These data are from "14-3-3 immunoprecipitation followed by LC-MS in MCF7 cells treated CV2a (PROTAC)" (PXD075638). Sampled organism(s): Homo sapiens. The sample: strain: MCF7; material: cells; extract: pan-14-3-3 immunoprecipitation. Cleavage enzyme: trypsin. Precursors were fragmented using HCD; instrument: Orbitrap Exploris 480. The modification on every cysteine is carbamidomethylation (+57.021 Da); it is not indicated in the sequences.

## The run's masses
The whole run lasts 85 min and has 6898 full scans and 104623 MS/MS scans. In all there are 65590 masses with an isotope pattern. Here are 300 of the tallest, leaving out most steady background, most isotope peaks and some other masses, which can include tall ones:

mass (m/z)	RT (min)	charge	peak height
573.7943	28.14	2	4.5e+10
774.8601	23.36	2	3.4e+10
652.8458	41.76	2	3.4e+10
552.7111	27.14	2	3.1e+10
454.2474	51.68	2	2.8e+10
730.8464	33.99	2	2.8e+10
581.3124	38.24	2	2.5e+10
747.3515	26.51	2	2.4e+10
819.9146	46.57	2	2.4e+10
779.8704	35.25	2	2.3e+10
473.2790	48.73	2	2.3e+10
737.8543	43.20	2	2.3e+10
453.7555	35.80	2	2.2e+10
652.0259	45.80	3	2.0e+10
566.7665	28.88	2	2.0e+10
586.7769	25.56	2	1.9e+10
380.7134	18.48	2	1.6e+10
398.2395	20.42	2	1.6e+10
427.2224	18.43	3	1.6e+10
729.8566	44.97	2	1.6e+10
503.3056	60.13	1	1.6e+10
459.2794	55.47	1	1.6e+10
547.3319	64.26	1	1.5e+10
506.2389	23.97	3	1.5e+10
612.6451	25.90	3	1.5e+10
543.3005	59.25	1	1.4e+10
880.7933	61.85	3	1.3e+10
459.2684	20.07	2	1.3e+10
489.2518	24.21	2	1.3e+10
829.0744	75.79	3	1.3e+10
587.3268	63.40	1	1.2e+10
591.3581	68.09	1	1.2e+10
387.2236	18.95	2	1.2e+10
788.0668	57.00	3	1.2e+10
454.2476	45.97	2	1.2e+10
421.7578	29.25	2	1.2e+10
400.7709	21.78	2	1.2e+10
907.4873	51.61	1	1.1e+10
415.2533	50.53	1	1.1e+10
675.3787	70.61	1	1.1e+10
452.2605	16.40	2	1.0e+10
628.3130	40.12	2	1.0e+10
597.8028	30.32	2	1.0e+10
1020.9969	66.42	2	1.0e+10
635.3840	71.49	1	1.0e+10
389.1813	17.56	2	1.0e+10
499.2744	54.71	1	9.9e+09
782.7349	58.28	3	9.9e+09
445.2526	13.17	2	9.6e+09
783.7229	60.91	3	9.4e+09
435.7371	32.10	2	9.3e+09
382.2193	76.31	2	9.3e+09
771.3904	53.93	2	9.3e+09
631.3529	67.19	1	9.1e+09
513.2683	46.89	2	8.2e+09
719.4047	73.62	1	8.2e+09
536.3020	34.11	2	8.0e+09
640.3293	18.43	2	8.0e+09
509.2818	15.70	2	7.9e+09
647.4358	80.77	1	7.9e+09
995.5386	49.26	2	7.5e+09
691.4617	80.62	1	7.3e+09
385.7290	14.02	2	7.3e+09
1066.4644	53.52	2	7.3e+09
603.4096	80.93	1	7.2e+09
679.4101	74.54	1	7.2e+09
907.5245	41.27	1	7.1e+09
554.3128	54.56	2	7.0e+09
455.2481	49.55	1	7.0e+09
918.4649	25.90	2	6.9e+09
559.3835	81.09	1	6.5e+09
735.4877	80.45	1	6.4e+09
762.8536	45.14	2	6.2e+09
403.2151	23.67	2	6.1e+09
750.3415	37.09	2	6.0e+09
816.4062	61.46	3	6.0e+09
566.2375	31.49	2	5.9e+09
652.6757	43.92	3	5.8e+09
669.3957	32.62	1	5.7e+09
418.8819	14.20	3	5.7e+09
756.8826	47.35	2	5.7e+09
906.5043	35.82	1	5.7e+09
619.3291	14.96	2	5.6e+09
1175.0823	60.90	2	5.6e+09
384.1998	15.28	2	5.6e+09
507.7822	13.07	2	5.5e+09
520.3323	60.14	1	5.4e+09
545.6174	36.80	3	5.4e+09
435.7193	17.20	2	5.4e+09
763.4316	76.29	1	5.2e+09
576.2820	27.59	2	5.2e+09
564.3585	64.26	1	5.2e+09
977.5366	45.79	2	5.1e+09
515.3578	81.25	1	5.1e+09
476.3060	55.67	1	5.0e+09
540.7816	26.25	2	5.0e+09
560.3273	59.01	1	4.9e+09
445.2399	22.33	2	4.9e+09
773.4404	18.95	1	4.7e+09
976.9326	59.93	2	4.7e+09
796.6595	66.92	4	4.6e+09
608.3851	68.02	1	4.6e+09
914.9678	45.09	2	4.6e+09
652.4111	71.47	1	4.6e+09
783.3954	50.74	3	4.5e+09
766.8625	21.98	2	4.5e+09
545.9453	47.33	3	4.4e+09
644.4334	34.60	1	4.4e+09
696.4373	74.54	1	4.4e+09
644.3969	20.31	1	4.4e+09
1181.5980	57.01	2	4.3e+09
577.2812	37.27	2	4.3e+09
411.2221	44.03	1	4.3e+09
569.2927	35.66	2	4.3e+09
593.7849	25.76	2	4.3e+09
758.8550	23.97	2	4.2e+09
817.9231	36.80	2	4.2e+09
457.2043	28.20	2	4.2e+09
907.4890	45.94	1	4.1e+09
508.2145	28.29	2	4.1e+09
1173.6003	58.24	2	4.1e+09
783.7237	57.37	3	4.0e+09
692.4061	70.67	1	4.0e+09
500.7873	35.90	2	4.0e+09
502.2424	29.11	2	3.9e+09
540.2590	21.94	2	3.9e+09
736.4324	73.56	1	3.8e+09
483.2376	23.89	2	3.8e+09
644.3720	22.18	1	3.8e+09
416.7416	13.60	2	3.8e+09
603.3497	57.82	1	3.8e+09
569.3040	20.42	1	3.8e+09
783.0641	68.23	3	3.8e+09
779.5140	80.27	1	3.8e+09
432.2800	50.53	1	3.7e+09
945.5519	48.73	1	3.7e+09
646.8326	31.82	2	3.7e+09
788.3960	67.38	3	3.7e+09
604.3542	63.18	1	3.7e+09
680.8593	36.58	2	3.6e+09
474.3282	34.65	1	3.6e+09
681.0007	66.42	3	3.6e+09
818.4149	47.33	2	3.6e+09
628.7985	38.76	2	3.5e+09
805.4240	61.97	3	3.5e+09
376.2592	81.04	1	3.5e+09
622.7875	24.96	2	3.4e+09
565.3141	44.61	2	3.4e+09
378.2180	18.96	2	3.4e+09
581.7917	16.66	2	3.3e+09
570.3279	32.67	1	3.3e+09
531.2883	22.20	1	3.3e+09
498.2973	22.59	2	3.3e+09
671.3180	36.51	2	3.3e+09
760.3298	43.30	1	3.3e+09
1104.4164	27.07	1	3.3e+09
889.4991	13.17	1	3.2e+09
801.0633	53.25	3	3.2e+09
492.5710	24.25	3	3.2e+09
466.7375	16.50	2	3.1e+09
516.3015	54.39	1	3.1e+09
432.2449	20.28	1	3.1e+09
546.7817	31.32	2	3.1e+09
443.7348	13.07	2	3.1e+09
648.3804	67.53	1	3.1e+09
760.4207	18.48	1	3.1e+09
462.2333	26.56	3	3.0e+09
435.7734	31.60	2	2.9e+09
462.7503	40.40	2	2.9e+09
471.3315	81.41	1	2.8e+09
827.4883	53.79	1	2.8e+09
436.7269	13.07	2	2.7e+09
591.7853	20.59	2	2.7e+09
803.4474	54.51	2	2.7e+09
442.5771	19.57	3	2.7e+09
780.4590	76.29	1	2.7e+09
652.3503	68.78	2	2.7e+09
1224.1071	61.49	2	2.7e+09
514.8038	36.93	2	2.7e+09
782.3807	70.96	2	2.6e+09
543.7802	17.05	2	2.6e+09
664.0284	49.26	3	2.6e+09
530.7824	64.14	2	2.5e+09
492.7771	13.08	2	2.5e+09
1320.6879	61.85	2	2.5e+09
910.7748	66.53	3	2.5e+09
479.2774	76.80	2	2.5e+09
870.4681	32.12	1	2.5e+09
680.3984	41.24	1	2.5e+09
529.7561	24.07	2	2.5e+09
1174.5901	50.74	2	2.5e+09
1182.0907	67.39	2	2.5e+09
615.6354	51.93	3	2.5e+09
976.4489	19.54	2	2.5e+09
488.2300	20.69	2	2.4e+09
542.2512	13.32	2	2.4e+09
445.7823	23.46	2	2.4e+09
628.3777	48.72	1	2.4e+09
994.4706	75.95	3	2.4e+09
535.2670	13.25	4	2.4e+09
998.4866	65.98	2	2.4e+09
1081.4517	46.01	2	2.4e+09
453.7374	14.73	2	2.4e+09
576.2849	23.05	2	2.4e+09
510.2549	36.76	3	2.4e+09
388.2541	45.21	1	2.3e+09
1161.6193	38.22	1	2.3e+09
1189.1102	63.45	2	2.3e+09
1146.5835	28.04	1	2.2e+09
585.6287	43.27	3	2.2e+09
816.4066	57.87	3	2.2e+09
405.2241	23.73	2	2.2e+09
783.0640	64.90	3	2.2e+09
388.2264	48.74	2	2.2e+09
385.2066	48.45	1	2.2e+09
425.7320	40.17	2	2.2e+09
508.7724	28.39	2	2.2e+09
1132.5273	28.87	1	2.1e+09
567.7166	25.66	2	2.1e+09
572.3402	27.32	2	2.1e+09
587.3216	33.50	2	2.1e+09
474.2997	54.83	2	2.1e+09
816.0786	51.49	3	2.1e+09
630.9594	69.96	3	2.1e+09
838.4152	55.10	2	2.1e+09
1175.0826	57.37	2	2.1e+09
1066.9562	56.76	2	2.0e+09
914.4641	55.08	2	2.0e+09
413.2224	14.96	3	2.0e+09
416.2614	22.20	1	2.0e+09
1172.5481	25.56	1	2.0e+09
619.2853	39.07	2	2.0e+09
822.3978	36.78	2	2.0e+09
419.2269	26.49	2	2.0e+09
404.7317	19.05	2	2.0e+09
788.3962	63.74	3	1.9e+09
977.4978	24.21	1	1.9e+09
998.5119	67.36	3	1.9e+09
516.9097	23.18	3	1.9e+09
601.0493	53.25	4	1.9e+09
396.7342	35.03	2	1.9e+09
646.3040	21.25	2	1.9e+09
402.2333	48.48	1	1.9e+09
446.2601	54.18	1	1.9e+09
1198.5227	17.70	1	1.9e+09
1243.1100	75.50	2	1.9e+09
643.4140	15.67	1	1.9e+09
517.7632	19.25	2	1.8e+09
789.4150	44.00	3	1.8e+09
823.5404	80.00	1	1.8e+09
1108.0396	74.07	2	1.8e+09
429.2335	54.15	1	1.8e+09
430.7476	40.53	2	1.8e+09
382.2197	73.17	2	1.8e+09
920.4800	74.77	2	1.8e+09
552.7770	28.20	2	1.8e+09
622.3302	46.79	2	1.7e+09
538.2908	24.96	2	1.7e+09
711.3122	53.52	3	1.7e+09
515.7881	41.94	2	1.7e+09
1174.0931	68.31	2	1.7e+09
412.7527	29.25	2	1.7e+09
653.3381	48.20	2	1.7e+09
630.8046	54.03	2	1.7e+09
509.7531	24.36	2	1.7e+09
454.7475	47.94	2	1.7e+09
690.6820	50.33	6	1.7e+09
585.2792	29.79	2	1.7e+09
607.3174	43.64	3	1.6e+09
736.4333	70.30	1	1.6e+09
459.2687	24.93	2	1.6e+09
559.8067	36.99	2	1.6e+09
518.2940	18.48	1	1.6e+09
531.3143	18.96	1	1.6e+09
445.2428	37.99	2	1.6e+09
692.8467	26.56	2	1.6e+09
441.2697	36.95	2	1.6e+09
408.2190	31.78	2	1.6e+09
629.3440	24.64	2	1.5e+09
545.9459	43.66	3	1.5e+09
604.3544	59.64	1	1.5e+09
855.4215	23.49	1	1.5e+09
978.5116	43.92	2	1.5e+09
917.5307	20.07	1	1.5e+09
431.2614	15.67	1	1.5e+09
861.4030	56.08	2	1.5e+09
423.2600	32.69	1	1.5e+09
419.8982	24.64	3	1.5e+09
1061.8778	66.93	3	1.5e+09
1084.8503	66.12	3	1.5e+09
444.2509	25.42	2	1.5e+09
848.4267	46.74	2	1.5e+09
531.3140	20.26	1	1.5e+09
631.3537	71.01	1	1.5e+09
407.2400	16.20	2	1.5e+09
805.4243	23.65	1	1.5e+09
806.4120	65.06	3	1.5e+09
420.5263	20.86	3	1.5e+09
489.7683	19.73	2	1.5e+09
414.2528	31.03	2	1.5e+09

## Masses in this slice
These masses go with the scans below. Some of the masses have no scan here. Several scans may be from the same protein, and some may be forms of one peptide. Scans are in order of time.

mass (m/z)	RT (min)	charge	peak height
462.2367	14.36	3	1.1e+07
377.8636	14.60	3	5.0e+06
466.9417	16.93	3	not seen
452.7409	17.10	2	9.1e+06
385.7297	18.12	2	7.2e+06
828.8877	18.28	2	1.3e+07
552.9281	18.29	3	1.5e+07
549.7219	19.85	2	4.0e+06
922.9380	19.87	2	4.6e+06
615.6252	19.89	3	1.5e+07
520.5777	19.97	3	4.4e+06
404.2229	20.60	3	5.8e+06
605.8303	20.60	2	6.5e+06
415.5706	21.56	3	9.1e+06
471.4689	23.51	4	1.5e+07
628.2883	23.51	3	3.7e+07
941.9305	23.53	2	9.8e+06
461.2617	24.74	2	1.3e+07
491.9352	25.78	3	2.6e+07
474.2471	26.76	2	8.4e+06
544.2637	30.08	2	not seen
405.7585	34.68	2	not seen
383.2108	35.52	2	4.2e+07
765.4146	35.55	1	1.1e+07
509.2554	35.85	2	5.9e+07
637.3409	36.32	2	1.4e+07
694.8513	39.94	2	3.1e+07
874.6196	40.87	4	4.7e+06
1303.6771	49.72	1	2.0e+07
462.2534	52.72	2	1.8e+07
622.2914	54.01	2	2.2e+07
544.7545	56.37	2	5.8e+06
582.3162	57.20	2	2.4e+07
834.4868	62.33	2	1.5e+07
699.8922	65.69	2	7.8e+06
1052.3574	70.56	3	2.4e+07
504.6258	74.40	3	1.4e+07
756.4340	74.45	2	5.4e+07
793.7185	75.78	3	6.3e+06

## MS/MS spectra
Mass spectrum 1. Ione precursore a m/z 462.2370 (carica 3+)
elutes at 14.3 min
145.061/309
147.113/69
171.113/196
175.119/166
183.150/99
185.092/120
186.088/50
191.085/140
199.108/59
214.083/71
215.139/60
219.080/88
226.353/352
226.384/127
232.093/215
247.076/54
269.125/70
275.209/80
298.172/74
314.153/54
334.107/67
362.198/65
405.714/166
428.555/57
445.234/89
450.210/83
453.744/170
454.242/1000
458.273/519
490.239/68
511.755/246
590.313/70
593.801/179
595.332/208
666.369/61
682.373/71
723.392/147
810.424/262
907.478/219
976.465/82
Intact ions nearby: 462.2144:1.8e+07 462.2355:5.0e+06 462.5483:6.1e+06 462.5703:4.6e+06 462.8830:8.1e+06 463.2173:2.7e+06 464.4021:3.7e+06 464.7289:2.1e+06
Ion assignments: a2 (171.113), y10++ (593.801), y8 (976.465), y2 (275.209), y5 (590.313), y1 (147.113), b2 (199.108), y11+++ (428.555)
Sequences that fit:
1) TPPLEEQAEDKK (0.90)
Further peaks fit a co-eluting peptide: SGSMDPSGAHPSVR (3+), giving b2 (145.061), y1 (175.119), b3 (232.093), y4 (458.273), y5 (595.332), y6 (666.369), y7 (723.392), y8 (810.424), y9 (907.478)

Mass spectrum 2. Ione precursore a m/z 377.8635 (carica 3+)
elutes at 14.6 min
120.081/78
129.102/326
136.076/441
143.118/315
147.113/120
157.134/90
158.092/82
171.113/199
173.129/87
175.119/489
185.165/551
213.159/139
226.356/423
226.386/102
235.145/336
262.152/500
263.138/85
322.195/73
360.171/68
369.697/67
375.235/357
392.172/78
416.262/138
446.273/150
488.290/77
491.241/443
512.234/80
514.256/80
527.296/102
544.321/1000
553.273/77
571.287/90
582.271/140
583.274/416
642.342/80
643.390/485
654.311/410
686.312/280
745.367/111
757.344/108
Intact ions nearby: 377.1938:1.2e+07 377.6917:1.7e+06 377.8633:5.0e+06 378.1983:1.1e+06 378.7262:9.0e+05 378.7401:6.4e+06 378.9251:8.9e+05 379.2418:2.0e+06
Ion assignments: y2 (262.152), y1 (175.119), y3 (375.235), b6 (686.312), y4 (446.273), b7 (757.344), b5 (571.287), y1-NH3 (158.092), b5-H2O (553.273)
Sequences that fit:
1) LREN(deam)GDALSR (0.95)

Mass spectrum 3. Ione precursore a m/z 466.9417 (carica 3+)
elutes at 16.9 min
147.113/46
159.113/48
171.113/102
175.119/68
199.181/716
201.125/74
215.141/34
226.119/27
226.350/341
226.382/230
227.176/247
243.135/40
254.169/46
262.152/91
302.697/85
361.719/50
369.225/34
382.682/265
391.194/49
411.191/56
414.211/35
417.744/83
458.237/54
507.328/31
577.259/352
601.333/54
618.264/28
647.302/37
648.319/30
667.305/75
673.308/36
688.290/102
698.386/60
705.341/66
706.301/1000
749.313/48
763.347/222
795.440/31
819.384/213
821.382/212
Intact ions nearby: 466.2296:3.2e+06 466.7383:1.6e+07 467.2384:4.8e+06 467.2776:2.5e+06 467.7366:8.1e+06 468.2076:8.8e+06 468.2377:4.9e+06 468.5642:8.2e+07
Ion assignments: b6++ (302.697), y8 (698.386), y7 (601.333), y1 (147.113), b5++ (254.169), y9 (795.440), b5 (507.328)
Sequences that fit:
1) LKPAPPPPPAASAGK (0.90)
Further peaks fit a co-eluting peptide: LLEGEESR (2+), giving y1 (175.119), b2 (227.176), y2 (262.152), y3 (391.194), y5 (577.259), y6 (706.301), y7 (819.384)

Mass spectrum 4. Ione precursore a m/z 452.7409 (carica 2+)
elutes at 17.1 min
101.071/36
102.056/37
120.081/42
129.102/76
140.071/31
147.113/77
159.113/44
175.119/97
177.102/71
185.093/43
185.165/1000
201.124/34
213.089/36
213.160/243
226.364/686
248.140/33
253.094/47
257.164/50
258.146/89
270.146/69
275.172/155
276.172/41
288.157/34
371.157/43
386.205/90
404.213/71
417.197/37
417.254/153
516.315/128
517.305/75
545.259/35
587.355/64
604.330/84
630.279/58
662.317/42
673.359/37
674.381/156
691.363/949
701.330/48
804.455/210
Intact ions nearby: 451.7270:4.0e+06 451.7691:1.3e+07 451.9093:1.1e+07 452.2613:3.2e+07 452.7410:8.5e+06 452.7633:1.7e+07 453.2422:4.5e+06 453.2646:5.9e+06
Ion assignments: y6 (674.381), y3 (417.254), y4 (516.315), y1 (175.119), y5 (587.355), b4-H2O (371.157), a1 (102.056), b2-H2O (213.089)
Sequences that fit:
1) ETSAVLER (0.90)

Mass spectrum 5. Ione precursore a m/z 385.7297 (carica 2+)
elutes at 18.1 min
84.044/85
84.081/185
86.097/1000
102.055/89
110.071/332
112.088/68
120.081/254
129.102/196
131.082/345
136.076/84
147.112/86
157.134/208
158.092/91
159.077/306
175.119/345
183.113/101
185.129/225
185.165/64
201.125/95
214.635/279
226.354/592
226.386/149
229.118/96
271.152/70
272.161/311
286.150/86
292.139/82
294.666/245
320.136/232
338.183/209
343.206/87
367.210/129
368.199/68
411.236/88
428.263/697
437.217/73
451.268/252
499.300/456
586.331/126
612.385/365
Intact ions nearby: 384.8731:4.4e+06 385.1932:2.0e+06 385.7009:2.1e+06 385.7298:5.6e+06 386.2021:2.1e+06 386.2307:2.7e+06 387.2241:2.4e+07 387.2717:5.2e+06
Ion assignments: immonium L/I (86.097), y4 (428.263), y5 (499.300), y6 (612.385), y1 (175.119), a2 (131.082), b3 (272.161), b2 (159.077), y4++ (214.635), internal AL (185.129), internal AL-CO (157.134), y1-NH3 (158.092), y4-NH3 (411.236), immonium R-NH3 (112.088)
Sequences that fit:
1) SALAPGVR (0.70)
2) anything else (0.30)

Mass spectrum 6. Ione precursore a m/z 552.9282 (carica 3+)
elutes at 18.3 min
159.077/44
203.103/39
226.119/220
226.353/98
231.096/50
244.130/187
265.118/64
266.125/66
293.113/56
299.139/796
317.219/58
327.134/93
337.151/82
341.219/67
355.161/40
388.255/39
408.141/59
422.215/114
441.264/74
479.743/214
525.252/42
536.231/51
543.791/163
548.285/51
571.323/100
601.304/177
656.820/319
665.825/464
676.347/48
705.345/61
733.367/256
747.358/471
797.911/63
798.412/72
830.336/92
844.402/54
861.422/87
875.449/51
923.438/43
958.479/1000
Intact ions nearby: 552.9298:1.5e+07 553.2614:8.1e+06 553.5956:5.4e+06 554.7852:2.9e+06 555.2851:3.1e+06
Ion assignments: y10 (958.479), a2 (299.139), y14++ (747.358), y13++ (665.825), y13-H2O++ (656.820), y8 (733.367), internal PQ (226.119), y10++ (479.743), internal DK (244.130), y12++ (601.304), y11++ (543.791), b2 (327.134), y9 (861.422), internal YE-CO (265.118), internal YED (408.141), y3 (317.219), internal YE (293.113), y9-NH3 (844.402), y5 (548.285), y7 (676.347), y4 (388.255)
Sequences that fit:
1) YYEDKPQGGACAGLK (0.99)

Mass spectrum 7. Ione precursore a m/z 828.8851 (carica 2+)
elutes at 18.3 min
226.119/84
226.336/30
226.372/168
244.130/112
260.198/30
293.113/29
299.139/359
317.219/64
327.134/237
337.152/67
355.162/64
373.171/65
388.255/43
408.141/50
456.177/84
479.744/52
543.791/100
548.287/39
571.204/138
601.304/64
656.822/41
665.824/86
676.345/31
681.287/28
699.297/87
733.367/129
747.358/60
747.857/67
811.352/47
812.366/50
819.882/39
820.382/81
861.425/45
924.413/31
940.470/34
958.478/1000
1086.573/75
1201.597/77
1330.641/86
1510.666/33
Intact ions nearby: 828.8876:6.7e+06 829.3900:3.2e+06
Same neutral mass as scan 6, in a different charge state and at about the same time. The peaks in common include that scan's y8, y9, y10, y10++, y11++, y12++, y13++ and y14++.
Ion assignments: y10 (958.478), a2 (299.139), b2 (327.134), b4 (571.204), y8 (733.367), internal DK (244.130), y11++ (543.791), b5 (699.297), y13++ (665.824), y13 (1330.641), internal PQ (226.119), b3 (456.177), prec-NH3++ (820.382), y12 (1201.597), y11 (1086.573), y14++ isotope (747.857), internal EDK (373.171), internal EDK-H2O (355.162), y12++ (601.304), y3 (317.219), y14++ (747.358), y10++ (479.744), internal YED (408.141), y9 (861.425), y4 (388.255), y13-H2O++ (656.822), y5 (548.287), prec-H2O++ (819.882), b14 (1510.666), y7 (676.345), b7 (924.413), y2 (260.198), internal YE (293.113), b5-H2O (681.287)
Sequences that fit:
1) YYEDKPQGGACAGLK (0.99)

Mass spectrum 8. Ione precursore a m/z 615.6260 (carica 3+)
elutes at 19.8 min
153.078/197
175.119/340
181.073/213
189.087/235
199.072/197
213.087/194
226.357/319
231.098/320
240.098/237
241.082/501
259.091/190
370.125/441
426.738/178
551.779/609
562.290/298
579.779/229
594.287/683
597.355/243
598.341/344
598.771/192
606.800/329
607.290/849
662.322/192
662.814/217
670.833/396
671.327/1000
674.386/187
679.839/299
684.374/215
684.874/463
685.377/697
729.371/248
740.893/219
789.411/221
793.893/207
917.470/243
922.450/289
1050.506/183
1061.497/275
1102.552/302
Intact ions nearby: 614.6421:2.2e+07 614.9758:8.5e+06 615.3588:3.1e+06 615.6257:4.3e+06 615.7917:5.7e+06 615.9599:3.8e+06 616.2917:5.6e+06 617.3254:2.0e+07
Ion assignments: y11-NH3++ (671.327), y10-NH3++ (607.290), y9++ (551.779), b2-H2O (241.082), b3-H2O (370.125), y11-H2O++ (670.833), y1 (175.119), y10-H2O++ (606.800), a2 (231.098), y9 (1102.552), y11++ (679.839), y12++ (729.371), y7 (917.470), y6 (789.411), y13++ (793.893), b2 (259.091), y5 (674.386)
Sequences that fit:
1) EEEVQQGQQDLEKER (0.99)

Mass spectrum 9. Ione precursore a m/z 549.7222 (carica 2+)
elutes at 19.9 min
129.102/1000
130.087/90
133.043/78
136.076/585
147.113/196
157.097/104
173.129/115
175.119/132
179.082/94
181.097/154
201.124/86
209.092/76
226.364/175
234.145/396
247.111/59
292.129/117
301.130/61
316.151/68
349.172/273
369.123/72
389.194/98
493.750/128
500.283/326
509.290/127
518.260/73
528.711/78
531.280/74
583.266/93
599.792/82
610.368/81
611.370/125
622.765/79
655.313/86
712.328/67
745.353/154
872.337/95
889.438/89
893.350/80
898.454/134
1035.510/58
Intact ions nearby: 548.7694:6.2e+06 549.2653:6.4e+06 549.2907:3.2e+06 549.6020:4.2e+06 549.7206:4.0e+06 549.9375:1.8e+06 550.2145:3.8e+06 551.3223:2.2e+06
Ion assignments: immonium Y (136.076), y1 (175.119), y6 (872.337), y4 (583.266), immonium C(cam) (133.043), b2-H2O (209.092), b3-H2O (369.123)
Sequences that fit:
1) EPCENYMR (0.90)

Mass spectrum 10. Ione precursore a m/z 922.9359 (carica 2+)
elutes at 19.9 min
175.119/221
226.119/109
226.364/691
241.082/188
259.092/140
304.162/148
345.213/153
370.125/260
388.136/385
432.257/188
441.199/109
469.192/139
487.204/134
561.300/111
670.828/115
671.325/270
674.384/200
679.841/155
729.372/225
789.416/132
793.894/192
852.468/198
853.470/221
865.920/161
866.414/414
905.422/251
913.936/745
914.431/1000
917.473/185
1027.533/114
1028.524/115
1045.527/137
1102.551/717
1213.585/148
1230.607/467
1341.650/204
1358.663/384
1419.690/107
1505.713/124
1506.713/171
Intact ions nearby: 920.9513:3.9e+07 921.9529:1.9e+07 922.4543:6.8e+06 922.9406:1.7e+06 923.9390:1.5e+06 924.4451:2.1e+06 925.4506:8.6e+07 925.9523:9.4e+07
Same neutral mass as scan 8, in a different charge state and at about the same time. Shared peaks include scan 8's y1, y5, y6, y7, y9, y11++, y12++ and y13++.
Ion assignments: prec-NH3++ (914.431), prec-H2O++ (913.936), y9 (1102.551), y10 (1230.607), b3 (388.136), y11 (1358.663), y11-NH3++ (671.325), b3-H2O (370.125), y12++ (729.372), y1 (175.119), y11-NH3 (1341.650), y5 (674.384), y13++ (793.894), y3 (432.257), b2-H2O (241.082), y7 (917.473), y11++ (679.841), y10-NH3 (1213.585), y2 (304.162), b2 (259.092), b4-H2O (469.192), y8 (1045.527), b4 (487.204), y6 (789.416), y11-H2O++ (670.828), y4 (561.300)
Sequences that fit:
1) EEEVQQGQQDLEKER (0.99)

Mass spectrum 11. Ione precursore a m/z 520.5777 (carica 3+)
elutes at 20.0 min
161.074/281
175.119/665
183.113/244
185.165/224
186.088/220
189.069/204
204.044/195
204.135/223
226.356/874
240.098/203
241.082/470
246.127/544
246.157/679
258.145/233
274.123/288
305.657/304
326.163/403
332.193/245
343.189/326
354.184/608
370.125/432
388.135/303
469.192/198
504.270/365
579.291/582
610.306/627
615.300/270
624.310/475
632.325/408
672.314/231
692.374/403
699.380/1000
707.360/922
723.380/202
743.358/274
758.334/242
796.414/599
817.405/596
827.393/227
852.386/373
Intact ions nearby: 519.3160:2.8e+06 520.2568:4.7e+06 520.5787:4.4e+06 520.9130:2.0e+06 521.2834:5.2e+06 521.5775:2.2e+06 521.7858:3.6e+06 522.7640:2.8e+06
Compared with scan 8, this peptide measures about 285.14 Da lighter. Moved by the same mass: scan 8's y6 to 504.270 (y4 here), y7 to 632.325 (y5 here), y9 to 817.405 (y7 here).
Ion assignments: y7 (817.405), b2-H2O (241.082), b3-H2O (370.125), y5 (632.325), y4 (504.270), b3 (388.135), y6-NH3 (743.358), y5-NH3 (615.300), y2-H2O (258.145), b4-H2O (469.192)
Sequences that fit:
1) EEEVQQGQQDLEK (0.90)
Further peaks fit a co-eluting peptide: HGALAELCPPGGSHR (3+), giving y1 (175.119), b6 (579.291), y6 (610.306), b7 (692.374), y7 (707.360)

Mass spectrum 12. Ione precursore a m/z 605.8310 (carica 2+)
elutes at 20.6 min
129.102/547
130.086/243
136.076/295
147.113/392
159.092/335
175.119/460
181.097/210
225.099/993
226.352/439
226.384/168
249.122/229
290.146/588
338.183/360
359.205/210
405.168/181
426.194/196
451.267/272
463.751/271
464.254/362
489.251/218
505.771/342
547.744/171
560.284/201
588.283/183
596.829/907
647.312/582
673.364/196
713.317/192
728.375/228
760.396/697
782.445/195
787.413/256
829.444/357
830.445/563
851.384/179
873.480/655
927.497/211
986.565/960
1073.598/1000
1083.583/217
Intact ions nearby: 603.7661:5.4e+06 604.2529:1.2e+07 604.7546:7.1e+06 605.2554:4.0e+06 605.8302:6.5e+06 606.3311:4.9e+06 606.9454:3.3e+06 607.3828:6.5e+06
Ion assignments: y10 (1073.598), b2 (225.099), y9 (986.565), prec-H2O++ (596.829), y7 (760.396), y8 (873.480), y6 (647.312), y1 (175.119), b3 (338.183), b4 (451.267), y5 (560.284)
Sequences that fit:
1) HSLLLSSSPNR (0.99)

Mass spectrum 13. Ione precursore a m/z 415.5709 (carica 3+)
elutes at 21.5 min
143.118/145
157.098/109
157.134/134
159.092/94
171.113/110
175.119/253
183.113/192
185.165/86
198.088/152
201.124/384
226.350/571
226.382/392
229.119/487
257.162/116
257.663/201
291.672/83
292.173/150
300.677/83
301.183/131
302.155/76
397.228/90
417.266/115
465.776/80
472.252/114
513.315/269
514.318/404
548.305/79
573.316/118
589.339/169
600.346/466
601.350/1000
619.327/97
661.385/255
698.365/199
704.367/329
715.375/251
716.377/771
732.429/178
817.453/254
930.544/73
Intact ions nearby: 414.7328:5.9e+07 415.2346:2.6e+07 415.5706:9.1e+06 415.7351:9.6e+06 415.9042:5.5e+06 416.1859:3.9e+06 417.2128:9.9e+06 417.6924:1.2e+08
Ion assignments: y6 (704.367), y7 (817.453), y1 (175.119), y5 (589.339), y11++ (573.316), b2 (157.098), y8++ (465.776), y8 (930.544)
Sequences that fit:
1) VGSALLDTANKR (0.90)

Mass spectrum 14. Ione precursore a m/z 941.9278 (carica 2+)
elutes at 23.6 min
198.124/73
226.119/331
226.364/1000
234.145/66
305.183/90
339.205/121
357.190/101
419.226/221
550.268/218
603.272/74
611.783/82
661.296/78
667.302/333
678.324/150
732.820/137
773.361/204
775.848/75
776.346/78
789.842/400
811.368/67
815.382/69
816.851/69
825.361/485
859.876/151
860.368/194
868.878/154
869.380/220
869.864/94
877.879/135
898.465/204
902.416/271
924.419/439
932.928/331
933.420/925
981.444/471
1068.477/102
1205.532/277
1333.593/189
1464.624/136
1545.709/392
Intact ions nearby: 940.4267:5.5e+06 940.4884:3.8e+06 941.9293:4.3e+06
Ion assignments: prec-NH3++ (933.420), b15++ (825.361), b9 (981.444), b14++ (789.842), b12++ (667.302), prec-H2O++ (932.928), b11 (1205.532), y8 (902.416), y4 (419.226), b16++ isotope (869.380), y5 (550.268), b16-NH3++ (860.368), b12 (1333.593), b16++ (868.878), b16-H2O++ (859.876), y6 (678.324), b13++ (732.820), b13 (1464.624), b10 (1068.477), b3 (357.190), y3 (305.183), y6-NH3 (661.296), b11++ (603.272), y7 (815.382), b15-NH3++ (816.851), y2 (234.145)
Sequences that fit:
1) RAETFGGFDSHQMNASK (0.99)

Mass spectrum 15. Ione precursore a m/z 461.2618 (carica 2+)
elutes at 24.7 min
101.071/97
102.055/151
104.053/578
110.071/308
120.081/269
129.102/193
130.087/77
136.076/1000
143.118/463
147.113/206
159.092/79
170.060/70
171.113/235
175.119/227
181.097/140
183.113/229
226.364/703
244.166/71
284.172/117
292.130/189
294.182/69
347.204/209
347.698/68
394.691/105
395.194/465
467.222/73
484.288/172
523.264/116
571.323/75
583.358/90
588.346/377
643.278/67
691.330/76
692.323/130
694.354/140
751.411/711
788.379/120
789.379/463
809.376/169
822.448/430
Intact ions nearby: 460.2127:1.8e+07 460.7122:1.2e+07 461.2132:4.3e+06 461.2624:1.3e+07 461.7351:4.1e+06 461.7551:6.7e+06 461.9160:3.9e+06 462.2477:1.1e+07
Ion assignments: immonium Y (136.076), y6 (751.411), a2 (143.118), y7 (822.448), y5 (588.346), b2 (171.113), y1 (175.119), y3 (347.204), immonium Q (101.071), y5-NH3 (571.323)
Sequences that fit:
1) VAYQLATR (0.99)

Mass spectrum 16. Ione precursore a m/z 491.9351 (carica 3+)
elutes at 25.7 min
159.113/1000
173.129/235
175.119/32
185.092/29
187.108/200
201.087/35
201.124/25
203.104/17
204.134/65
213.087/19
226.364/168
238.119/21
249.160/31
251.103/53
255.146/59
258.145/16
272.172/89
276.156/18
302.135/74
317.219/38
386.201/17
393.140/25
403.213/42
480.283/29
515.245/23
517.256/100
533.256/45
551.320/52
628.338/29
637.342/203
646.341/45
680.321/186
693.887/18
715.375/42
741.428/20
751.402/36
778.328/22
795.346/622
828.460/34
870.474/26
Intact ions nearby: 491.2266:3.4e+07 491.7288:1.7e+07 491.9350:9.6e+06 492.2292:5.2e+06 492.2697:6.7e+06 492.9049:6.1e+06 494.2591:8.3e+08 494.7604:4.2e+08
Ion assignments: a2 (173.129), y11++ (637.342), y4 (533.256), y5 (646.341), b7 (715.375), b8 (828.460), b6 (628.338), b2 (201.124), y4-H2O (515.245), y2 (276.156), y12++ (693.887), y3-H2O (386.201), y2-H2O (258.145)
Sequences that fit:
1) SLSRPSSLIEQEK (0.99)

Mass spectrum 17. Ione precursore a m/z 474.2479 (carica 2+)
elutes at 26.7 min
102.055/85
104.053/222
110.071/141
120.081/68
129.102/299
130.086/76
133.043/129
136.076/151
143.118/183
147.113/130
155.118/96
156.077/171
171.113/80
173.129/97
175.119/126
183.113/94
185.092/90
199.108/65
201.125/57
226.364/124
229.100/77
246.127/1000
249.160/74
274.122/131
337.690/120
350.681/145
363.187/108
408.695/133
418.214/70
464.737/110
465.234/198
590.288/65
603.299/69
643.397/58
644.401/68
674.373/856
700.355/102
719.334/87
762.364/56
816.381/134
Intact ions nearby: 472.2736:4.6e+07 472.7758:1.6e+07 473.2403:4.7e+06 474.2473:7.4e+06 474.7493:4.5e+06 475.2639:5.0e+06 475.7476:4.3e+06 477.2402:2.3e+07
Ion assignments: a2 (246.127), y6 (674.373), y1-H2O (129.102), b2 (274.122), y1 (147.113), a1 (133.043), y6++ (337.690), y3 (363.187), internal IS-CO (173.129), internal IS-H2O (183.113), immonium E (102.055), internal PT-CO (171.113), y1-NH3 (130.086), internal PT (199.108), internal IS (201.125)
Sequences that fit:
1) CLPTISEK (0.90)

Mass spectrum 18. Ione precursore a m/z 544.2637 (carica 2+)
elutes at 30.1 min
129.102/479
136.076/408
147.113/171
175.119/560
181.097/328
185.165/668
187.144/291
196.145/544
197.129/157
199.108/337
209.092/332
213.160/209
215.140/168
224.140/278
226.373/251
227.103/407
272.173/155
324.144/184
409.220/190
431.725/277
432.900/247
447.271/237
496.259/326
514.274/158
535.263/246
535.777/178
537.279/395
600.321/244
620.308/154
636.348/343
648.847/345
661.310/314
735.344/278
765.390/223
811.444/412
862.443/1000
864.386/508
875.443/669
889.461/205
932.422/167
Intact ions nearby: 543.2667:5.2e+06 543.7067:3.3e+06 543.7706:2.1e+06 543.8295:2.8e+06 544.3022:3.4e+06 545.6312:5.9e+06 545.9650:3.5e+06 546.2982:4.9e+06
Ion assignments: no ion series assigned
Sequences that fit: unknown

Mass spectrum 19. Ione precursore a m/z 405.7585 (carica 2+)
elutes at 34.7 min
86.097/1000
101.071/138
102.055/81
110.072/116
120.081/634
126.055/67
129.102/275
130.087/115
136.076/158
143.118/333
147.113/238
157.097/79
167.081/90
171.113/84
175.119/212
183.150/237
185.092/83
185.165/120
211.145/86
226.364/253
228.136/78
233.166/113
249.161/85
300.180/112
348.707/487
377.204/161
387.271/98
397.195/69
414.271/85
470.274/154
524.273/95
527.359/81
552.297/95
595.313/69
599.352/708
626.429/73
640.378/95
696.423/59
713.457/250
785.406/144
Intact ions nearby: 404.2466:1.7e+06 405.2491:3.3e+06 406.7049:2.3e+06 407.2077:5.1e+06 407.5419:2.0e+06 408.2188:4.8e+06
Ion assignments: immonium L/I (86.097), y1-H2O (129.102), y7 (713.457), y1 (147.113), y1-NH3 (130.087), b2-H2O (167.081), y4 (414.271), b2 (185.092), y5 (527.359), a2 (157.097), y6 (626.429), y7-NH3 (696.423)
Sequences that fit:
1) PSVLGPLK (0.99)

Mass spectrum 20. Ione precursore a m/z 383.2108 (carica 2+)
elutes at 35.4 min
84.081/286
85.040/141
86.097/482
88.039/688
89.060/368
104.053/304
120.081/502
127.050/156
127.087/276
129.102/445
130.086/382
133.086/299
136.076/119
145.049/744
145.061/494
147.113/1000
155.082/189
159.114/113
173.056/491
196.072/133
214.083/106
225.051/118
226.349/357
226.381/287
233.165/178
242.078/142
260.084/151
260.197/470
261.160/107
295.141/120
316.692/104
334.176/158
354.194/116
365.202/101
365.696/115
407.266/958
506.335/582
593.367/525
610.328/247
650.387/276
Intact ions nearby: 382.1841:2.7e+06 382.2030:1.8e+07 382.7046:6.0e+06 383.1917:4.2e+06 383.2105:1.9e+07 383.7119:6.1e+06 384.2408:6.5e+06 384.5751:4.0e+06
Ion assignments: y1 (147.113), y3 (407.266), a1 (88.039), y4 (506.335), y5 (593.367), immonium F (120.081), a2 (145.061), b2 (173.056), immonium L/I (86.097), y2 (260.197), y1-H2O (129.102), y1-NH3 (130.086), immonium K-NH3 (84.081), y6 (650.387), internal FL-CO (233.165), internal SVF (334.176), b3-H2O (242.078), internal FL (261.160), y6-H2O++ (316.692)
Sequences that fit:
1) DGSVFLK (0.98)

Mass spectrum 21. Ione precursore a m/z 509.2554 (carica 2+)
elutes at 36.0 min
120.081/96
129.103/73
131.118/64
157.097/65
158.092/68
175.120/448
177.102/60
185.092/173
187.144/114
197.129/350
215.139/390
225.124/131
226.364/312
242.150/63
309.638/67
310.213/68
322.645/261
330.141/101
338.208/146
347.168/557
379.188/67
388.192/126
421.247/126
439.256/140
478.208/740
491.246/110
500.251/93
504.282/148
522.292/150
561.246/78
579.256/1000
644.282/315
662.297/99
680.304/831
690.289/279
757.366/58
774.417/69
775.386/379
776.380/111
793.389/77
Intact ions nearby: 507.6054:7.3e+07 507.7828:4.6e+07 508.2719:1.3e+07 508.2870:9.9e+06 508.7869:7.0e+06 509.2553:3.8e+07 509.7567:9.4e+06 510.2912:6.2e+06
Ion assignments: no ion series assigned
Sequences that fit: unidentified

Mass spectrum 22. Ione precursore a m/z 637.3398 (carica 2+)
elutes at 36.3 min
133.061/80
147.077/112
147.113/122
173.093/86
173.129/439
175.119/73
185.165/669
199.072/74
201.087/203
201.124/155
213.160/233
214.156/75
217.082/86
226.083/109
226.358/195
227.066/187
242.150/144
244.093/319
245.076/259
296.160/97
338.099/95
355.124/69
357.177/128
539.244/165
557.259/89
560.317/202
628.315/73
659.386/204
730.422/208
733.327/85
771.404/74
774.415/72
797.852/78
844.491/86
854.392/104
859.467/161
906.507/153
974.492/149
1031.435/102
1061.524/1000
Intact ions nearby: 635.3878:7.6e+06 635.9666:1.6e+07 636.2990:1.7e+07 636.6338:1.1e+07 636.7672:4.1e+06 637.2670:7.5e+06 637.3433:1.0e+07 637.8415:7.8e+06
Ion assignments: y10 (1061.524), a2 (185.165), internal VT-CO (173.129), internal DE (245.076), b2 (213.160), y7 (730.422), y6 (659.386), internal EA (201.087), y5 (560.317), internal DE-H2O (227.066), y8 (859.467), internal VT (201.124), y9 (974.492), internal DE-CO (217.082), internal EA-CO (173.093), y1 (175.119)
Sequences that fit:
1) LVSDEAVTNGLR (0.99)

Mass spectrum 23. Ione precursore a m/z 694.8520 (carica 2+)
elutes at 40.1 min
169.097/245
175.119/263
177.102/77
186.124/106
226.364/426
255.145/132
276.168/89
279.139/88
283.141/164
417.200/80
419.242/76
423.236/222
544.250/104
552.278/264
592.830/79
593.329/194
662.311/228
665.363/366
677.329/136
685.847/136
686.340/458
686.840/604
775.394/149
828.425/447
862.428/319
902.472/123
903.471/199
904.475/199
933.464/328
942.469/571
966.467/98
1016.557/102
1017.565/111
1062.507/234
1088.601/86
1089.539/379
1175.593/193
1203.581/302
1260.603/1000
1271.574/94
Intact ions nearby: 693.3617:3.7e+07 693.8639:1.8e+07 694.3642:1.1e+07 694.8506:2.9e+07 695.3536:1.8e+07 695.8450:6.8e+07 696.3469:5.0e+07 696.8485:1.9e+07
Ion assignments: y10 (1260.603), prec-NH3++ isotope (686.840), y7 (942.469), prec-NH3++ (686.340), y6 (828.425), y8 (1089.539), y5 (665.363), y9 (1203.581), y4 (552.278), y1 (175.119), b2-NH3 (169.097), y3 (423.236), b3-NH3 (283.141), prec-H2O++ (685.847), b2 (186.124), b5-NH3 (544.250), b8 (966.467), y2 (276.168)
Sequences that fit:
1) KGNFNYIEFTR (0.99)
Further peaks fit a co-eluting peptide: QSLEASLAETEGR (2+), giving y6 (662.311), y7 (775.394), y8 (862.428), y9 (933.464), y10 (1062.507), y11 (1175.593)

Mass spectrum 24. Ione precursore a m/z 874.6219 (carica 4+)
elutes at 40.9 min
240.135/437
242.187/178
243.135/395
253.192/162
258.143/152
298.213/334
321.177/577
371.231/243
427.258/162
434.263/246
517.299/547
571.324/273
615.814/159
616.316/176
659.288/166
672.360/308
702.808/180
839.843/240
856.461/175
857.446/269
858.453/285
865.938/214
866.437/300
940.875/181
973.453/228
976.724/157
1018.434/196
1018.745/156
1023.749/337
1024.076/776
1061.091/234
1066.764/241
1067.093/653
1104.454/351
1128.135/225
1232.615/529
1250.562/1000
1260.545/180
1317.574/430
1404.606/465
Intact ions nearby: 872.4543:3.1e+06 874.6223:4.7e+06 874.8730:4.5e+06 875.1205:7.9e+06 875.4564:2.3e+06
Ion assignments: y27+++ isotope (1024.076), y28+++ isotope (1067.093), y3 (321.177), y13 (1404.606), y12 (1317.574), internal LE (243.135), y29+++ (1104.454), y27+++ (1023.749), b3 (298.213), y6 (672.360), y7 (858.453), y5 (571.324), y4 (434.263), y28+++ (1066.764), y15++ (839.843), y30+++ (1128.135), y17++ (940.875), y13++ (702.808), y11 (1260.545), b8 (856.461), y12++ (659.288), b4 (427.258)
Sequences that fit:
1) IALESEGRPEEQM(ox)ESDNCSGGDDDWTHLSSK (0.99)

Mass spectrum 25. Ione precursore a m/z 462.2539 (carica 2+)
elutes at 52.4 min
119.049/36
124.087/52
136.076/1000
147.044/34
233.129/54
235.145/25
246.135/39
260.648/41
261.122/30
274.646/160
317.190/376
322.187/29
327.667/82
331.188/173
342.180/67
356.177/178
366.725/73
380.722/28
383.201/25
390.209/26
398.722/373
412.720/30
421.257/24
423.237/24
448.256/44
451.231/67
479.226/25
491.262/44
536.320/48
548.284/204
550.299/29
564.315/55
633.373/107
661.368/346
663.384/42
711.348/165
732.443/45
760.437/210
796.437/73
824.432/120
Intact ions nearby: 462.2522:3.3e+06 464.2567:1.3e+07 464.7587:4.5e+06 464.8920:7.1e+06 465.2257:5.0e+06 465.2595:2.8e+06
Ion assignments: immonium Y (136.076), y6 (760.437), b3-H2O (342.180), y3 (451.231), y4 (564.315), a2 (233.129), y5 (663.384), b2 (261.122), y6++ (380.722)
Sequences that fit:
1) YPVLFQ(deam)R (0.70)
2) anything else (0.30)

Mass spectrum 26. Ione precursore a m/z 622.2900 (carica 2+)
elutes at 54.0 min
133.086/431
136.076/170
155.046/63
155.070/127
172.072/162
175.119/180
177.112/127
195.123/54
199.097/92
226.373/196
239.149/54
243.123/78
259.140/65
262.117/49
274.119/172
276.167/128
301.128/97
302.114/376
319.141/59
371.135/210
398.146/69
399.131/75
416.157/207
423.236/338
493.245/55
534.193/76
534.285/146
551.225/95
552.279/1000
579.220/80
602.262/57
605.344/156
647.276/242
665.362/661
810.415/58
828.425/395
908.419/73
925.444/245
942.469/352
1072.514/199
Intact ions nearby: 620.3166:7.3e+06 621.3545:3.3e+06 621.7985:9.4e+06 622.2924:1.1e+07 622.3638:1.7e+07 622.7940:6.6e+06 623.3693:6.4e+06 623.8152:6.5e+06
Compared with scan 23, the neutral mass is about 145.12 Da lighter. Shared peaks include scan 23's y1, y2, y3, y4, y5 and y6.
Ion assignments: y4 (552.279), y5 (665.362), y6 (828.425), b3-NH3 (302.114), y3 (423.236), y7 (925.444), b4 (416.157), y8 (1072.514), y1 (175.119), immonium Y (136.076), b2 (172.072), y2 (276.167), b3-H2O (301.128), a5 (551.225), b5 (579.220), b4-NH3 (399.131), y7-NH3 (908.419), b4-H2O (398.146), y2-NH3 (259.140), b2-NH3 (155.046), b3 (319.141), y6-H2O (810.415), internal NF (262.117)
Sequences that fit:
1) GNFN(-nh3)YIEFTR (0.75)
2) anything else (0.25)

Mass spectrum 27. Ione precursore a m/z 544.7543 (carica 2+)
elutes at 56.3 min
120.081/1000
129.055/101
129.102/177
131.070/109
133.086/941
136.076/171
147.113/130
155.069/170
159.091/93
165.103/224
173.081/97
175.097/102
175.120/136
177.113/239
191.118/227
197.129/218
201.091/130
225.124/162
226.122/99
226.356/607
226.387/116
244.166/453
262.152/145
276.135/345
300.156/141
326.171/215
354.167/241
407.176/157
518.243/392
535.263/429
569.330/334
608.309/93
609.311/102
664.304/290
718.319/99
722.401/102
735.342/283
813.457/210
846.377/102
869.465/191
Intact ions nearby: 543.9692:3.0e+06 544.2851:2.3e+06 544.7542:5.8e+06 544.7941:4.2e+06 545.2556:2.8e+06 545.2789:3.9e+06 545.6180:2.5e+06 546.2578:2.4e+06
Ion assignments: y4 (535.263), y4-NH3 (518.243), y5 (664.304), y6 (735.342), b3 (354.167), a2 (197.129), a3 (326.171), b2 (225.124), y2 (262.152), y1 (175.120), y7-H2O (846.377), y6-NH3 (718.319), immonium W (159.091)
Sequences that fit:
1) (pyro)-QLEAESWSR (0.99)

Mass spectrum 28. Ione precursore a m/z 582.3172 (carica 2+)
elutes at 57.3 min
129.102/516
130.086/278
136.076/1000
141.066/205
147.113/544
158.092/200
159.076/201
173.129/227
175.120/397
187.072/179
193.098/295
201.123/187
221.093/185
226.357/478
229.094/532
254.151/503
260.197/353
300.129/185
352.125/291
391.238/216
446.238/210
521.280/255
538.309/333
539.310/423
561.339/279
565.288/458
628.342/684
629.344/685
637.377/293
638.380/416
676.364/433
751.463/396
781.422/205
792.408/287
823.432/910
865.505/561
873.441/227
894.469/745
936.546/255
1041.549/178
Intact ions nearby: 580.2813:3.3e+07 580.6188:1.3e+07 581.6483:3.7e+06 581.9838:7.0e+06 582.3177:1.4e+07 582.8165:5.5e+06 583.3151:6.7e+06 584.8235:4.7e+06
Ion assignments: y1 (147.113), b3 (229.094), y1-H2O (129.102), y2 (260.197), y4 (538.309), y5 (637.377), y1-NH3 (130.086), y4-NH3 (521.280), y3 (391.238), b4 (300.129)
Sequences that fit:
1) GGNANLVFMLK (0.99)

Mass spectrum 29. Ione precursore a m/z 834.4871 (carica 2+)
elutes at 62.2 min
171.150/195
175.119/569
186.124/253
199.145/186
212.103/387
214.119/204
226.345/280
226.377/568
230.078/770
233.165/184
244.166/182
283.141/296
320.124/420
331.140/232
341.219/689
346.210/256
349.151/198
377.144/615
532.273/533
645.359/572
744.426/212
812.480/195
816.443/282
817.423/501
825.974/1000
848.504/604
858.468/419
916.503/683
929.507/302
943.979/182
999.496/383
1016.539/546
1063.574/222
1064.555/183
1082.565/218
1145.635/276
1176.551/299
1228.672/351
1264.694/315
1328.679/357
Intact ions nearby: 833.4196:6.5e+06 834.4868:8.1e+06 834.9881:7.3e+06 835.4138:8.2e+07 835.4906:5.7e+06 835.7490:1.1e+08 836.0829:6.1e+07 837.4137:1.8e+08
Ion assignments: prec-NH3++ (825.974), y1 (175.119), y10 (1228.672)
Sequences that fit:
1) RLGIPECILLVTQR (0.60)
2) anything else (0.40)

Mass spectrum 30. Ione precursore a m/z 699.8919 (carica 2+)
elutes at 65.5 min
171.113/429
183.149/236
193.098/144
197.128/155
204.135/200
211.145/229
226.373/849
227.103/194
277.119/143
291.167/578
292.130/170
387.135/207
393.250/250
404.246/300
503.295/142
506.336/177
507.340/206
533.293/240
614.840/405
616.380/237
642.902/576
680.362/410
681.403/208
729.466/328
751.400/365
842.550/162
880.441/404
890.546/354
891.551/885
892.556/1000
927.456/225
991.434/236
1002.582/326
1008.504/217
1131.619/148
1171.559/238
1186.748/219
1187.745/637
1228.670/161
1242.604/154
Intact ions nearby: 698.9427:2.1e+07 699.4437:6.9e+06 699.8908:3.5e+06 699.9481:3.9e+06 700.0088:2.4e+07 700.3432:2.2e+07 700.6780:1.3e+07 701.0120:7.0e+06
Ion assignments: b2 (171.113), y10++ (614.840), y6 (729.466), y8 (1002.582), y5 (616.380), y7 (842.550), y10 (1228.670), y9 (1131.619), y4 (503.295)
Sequences that fit:
1) GIPECILLVTQR (0.99)

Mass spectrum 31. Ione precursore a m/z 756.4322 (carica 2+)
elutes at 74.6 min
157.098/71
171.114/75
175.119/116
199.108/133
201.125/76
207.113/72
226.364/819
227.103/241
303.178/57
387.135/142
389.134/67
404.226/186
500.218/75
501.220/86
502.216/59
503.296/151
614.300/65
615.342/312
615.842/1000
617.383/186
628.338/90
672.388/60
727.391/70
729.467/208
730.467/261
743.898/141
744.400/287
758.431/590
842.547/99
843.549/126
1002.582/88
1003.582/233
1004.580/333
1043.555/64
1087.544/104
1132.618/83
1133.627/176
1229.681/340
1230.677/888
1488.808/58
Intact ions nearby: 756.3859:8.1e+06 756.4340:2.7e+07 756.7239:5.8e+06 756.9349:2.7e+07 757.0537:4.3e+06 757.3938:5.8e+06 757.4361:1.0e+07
Relative to scan 30, the neutral mass is about 113.08 Da heavier. Shared peaks include that scan's y4, y6, y7 and y8.
Ion assignments: y6 (729.467), y3 (404.226), y4 (503.296), y1 (175.119), y7 (842.547), y8 (1002.582), b2 (171.114), y2 (303.178)
Sequences that fit:
1) LGIPECILLVTQR (0.90)

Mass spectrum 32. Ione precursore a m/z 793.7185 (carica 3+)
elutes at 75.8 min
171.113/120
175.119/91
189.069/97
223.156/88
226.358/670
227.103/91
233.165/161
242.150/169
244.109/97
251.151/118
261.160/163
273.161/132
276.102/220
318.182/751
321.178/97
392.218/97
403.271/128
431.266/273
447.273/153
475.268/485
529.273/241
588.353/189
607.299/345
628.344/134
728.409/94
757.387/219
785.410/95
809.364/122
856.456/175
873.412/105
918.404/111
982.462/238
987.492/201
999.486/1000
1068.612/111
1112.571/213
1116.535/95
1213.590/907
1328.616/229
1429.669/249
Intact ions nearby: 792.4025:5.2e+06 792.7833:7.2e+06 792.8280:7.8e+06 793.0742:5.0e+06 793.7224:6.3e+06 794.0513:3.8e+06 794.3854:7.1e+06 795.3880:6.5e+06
Ion assignments: y11 (1213.590), b3 (318.182), y11++ (607.299), b4 (431.266), y13 (1429.669), y5 (529.273), y12 (1328.616), internal SMG (276.102), y7 (757.387), y9 (987.492), y8 (856.456), internal LF (261.160), internal LF-CO (233.165), y6 (628.344), a4 (403.271), y15++ (809.364), b2 (171.113), y17++ (918.404), y3 (321.178), internal MG (189.069), y4 (392.218), y10 (1116.535), internal PE (227.103)
Sequences that fit:
1) GLFLISMGMTDPEMVEVHASSK (0.99)

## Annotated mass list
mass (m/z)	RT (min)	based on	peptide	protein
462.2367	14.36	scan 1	TPPLEEQAEDKK	PHACTR2
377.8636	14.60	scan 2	LREN(deam)GDALSR	CELSR2
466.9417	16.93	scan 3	LKPAPPPPPAASAGK	ABL1
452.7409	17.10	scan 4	ETSAVLER	PHACTR2
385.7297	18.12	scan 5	SALAPGVR (uncertain)	RNF114, if the peptide is right
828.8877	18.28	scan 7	YYEDKPQGGACAGLK	COA5
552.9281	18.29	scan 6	YYEDKPQGGACAGLK	COA5
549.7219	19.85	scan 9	EPCENYMR	CELSR2
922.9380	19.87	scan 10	EEEVQQGQQDLEKER	AKAP13
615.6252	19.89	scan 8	EEEVQQGQQDLEKER	AKAP13
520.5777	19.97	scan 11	EEEVQQGQQDLEK	AKAP13
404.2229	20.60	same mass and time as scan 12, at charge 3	HSLLLSSSPNR	a variant or close relative of PABIR1
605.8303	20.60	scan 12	HSLLLSSSPNR	a variant or close relative of PABIR1
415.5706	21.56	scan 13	VGSALLDTANKR	CELSR2
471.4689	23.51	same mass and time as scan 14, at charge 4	RAETFGGFDSHQMNASK	AKAP13
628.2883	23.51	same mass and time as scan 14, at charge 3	RAETFGGFDSHQMNASK	AKAP13
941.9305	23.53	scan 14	RAETFGGFDSHQMNASK	AKAP13
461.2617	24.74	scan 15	VAYQLATR	CELSR2
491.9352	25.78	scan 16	SLSRPSSLIEQEK	AKAP13
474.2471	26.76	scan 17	CLPTISEK	CELSR2
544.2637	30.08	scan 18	no label	-
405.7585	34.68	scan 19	PSVLGPLK	PABIR1 (or a close relative)
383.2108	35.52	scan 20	DGSVFLK	AKAP13 (or a close relative)
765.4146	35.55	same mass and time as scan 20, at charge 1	DGSVFLK	AKAP13 (or a close relative)
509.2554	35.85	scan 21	no label	-
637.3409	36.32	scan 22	LVSDEAVTNGLR	VANGL1
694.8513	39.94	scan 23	KGNFNYIEFTR	MYL12A (or a close relative)
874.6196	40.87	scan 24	IALESEGRPEEQM(ox)ESDNCSGGDDDWTHLSSK	SQSTM1
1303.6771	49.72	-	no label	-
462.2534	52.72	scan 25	YPVLFQ(deam)R (uncertain)	AKAP13, if the peptide is right
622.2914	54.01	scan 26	GNFN(-nh3)YIEFTR (uncertain)	MYL12A (or a close relative), if the peptide is right
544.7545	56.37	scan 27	(pyro)-QLEAESWSR	AKAP13
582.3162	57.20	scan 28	GGNANLVFMLK	AKAP13
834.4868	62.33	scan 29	RLGIPECILLVTQR (uncertain)	AKAP13, if the peptide is right
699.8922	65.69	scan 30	GIPECILLVTQR	AKAP13 (or a close relative)
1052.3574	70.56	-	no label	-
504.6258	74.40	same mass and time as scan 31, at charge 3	LGIPECILLVTQR	AKAP13
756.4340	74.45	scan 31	LGIPECILLVTQR	AKAP13
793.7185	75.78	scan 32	GLFLISMGMTDPEMVEVHASSK	AKAP13

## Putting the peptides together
- Scans 1 and 4: 2 peptides of Phosphatase and actin regulator 2 (PHACTR2, O75167). These scans cover residues 57-64 and 129-140 of its 634 residues.
- Scans 2, 9, 13, 15 and 17: 5 peptides of Cadherin EGF LAG seven-pass G-type receptor 2 (CELSR2, Q9HCU4). These scans cover residues 1235-1242, 2076-2083, 2111-2122, 2811-2820 and 2843-2850 of its 2923 residues.
- Scans 8, 10, 11, 14, 16, 20, 27, 28, 30, 31 and 32: 10 peptides of A-kinase anchor protein 13 (AKAP13, Q12802). These scans cover residues 1970-1978, 2137-2149, 2235-2241, 2297-2318, 2464-2480, 2505-2515, 2561-2573 and 2623-2637 of its 2813 residues. 2 of the peptides could also come from a close relative. Scans 25 and 29 may belong here too.
- Scans 12 and 19: 2 peptides of PPP2R1A-PPP2R2A-interacting phosphatase regulator 1 (PABIR1, Q96E09) or of its close relatives.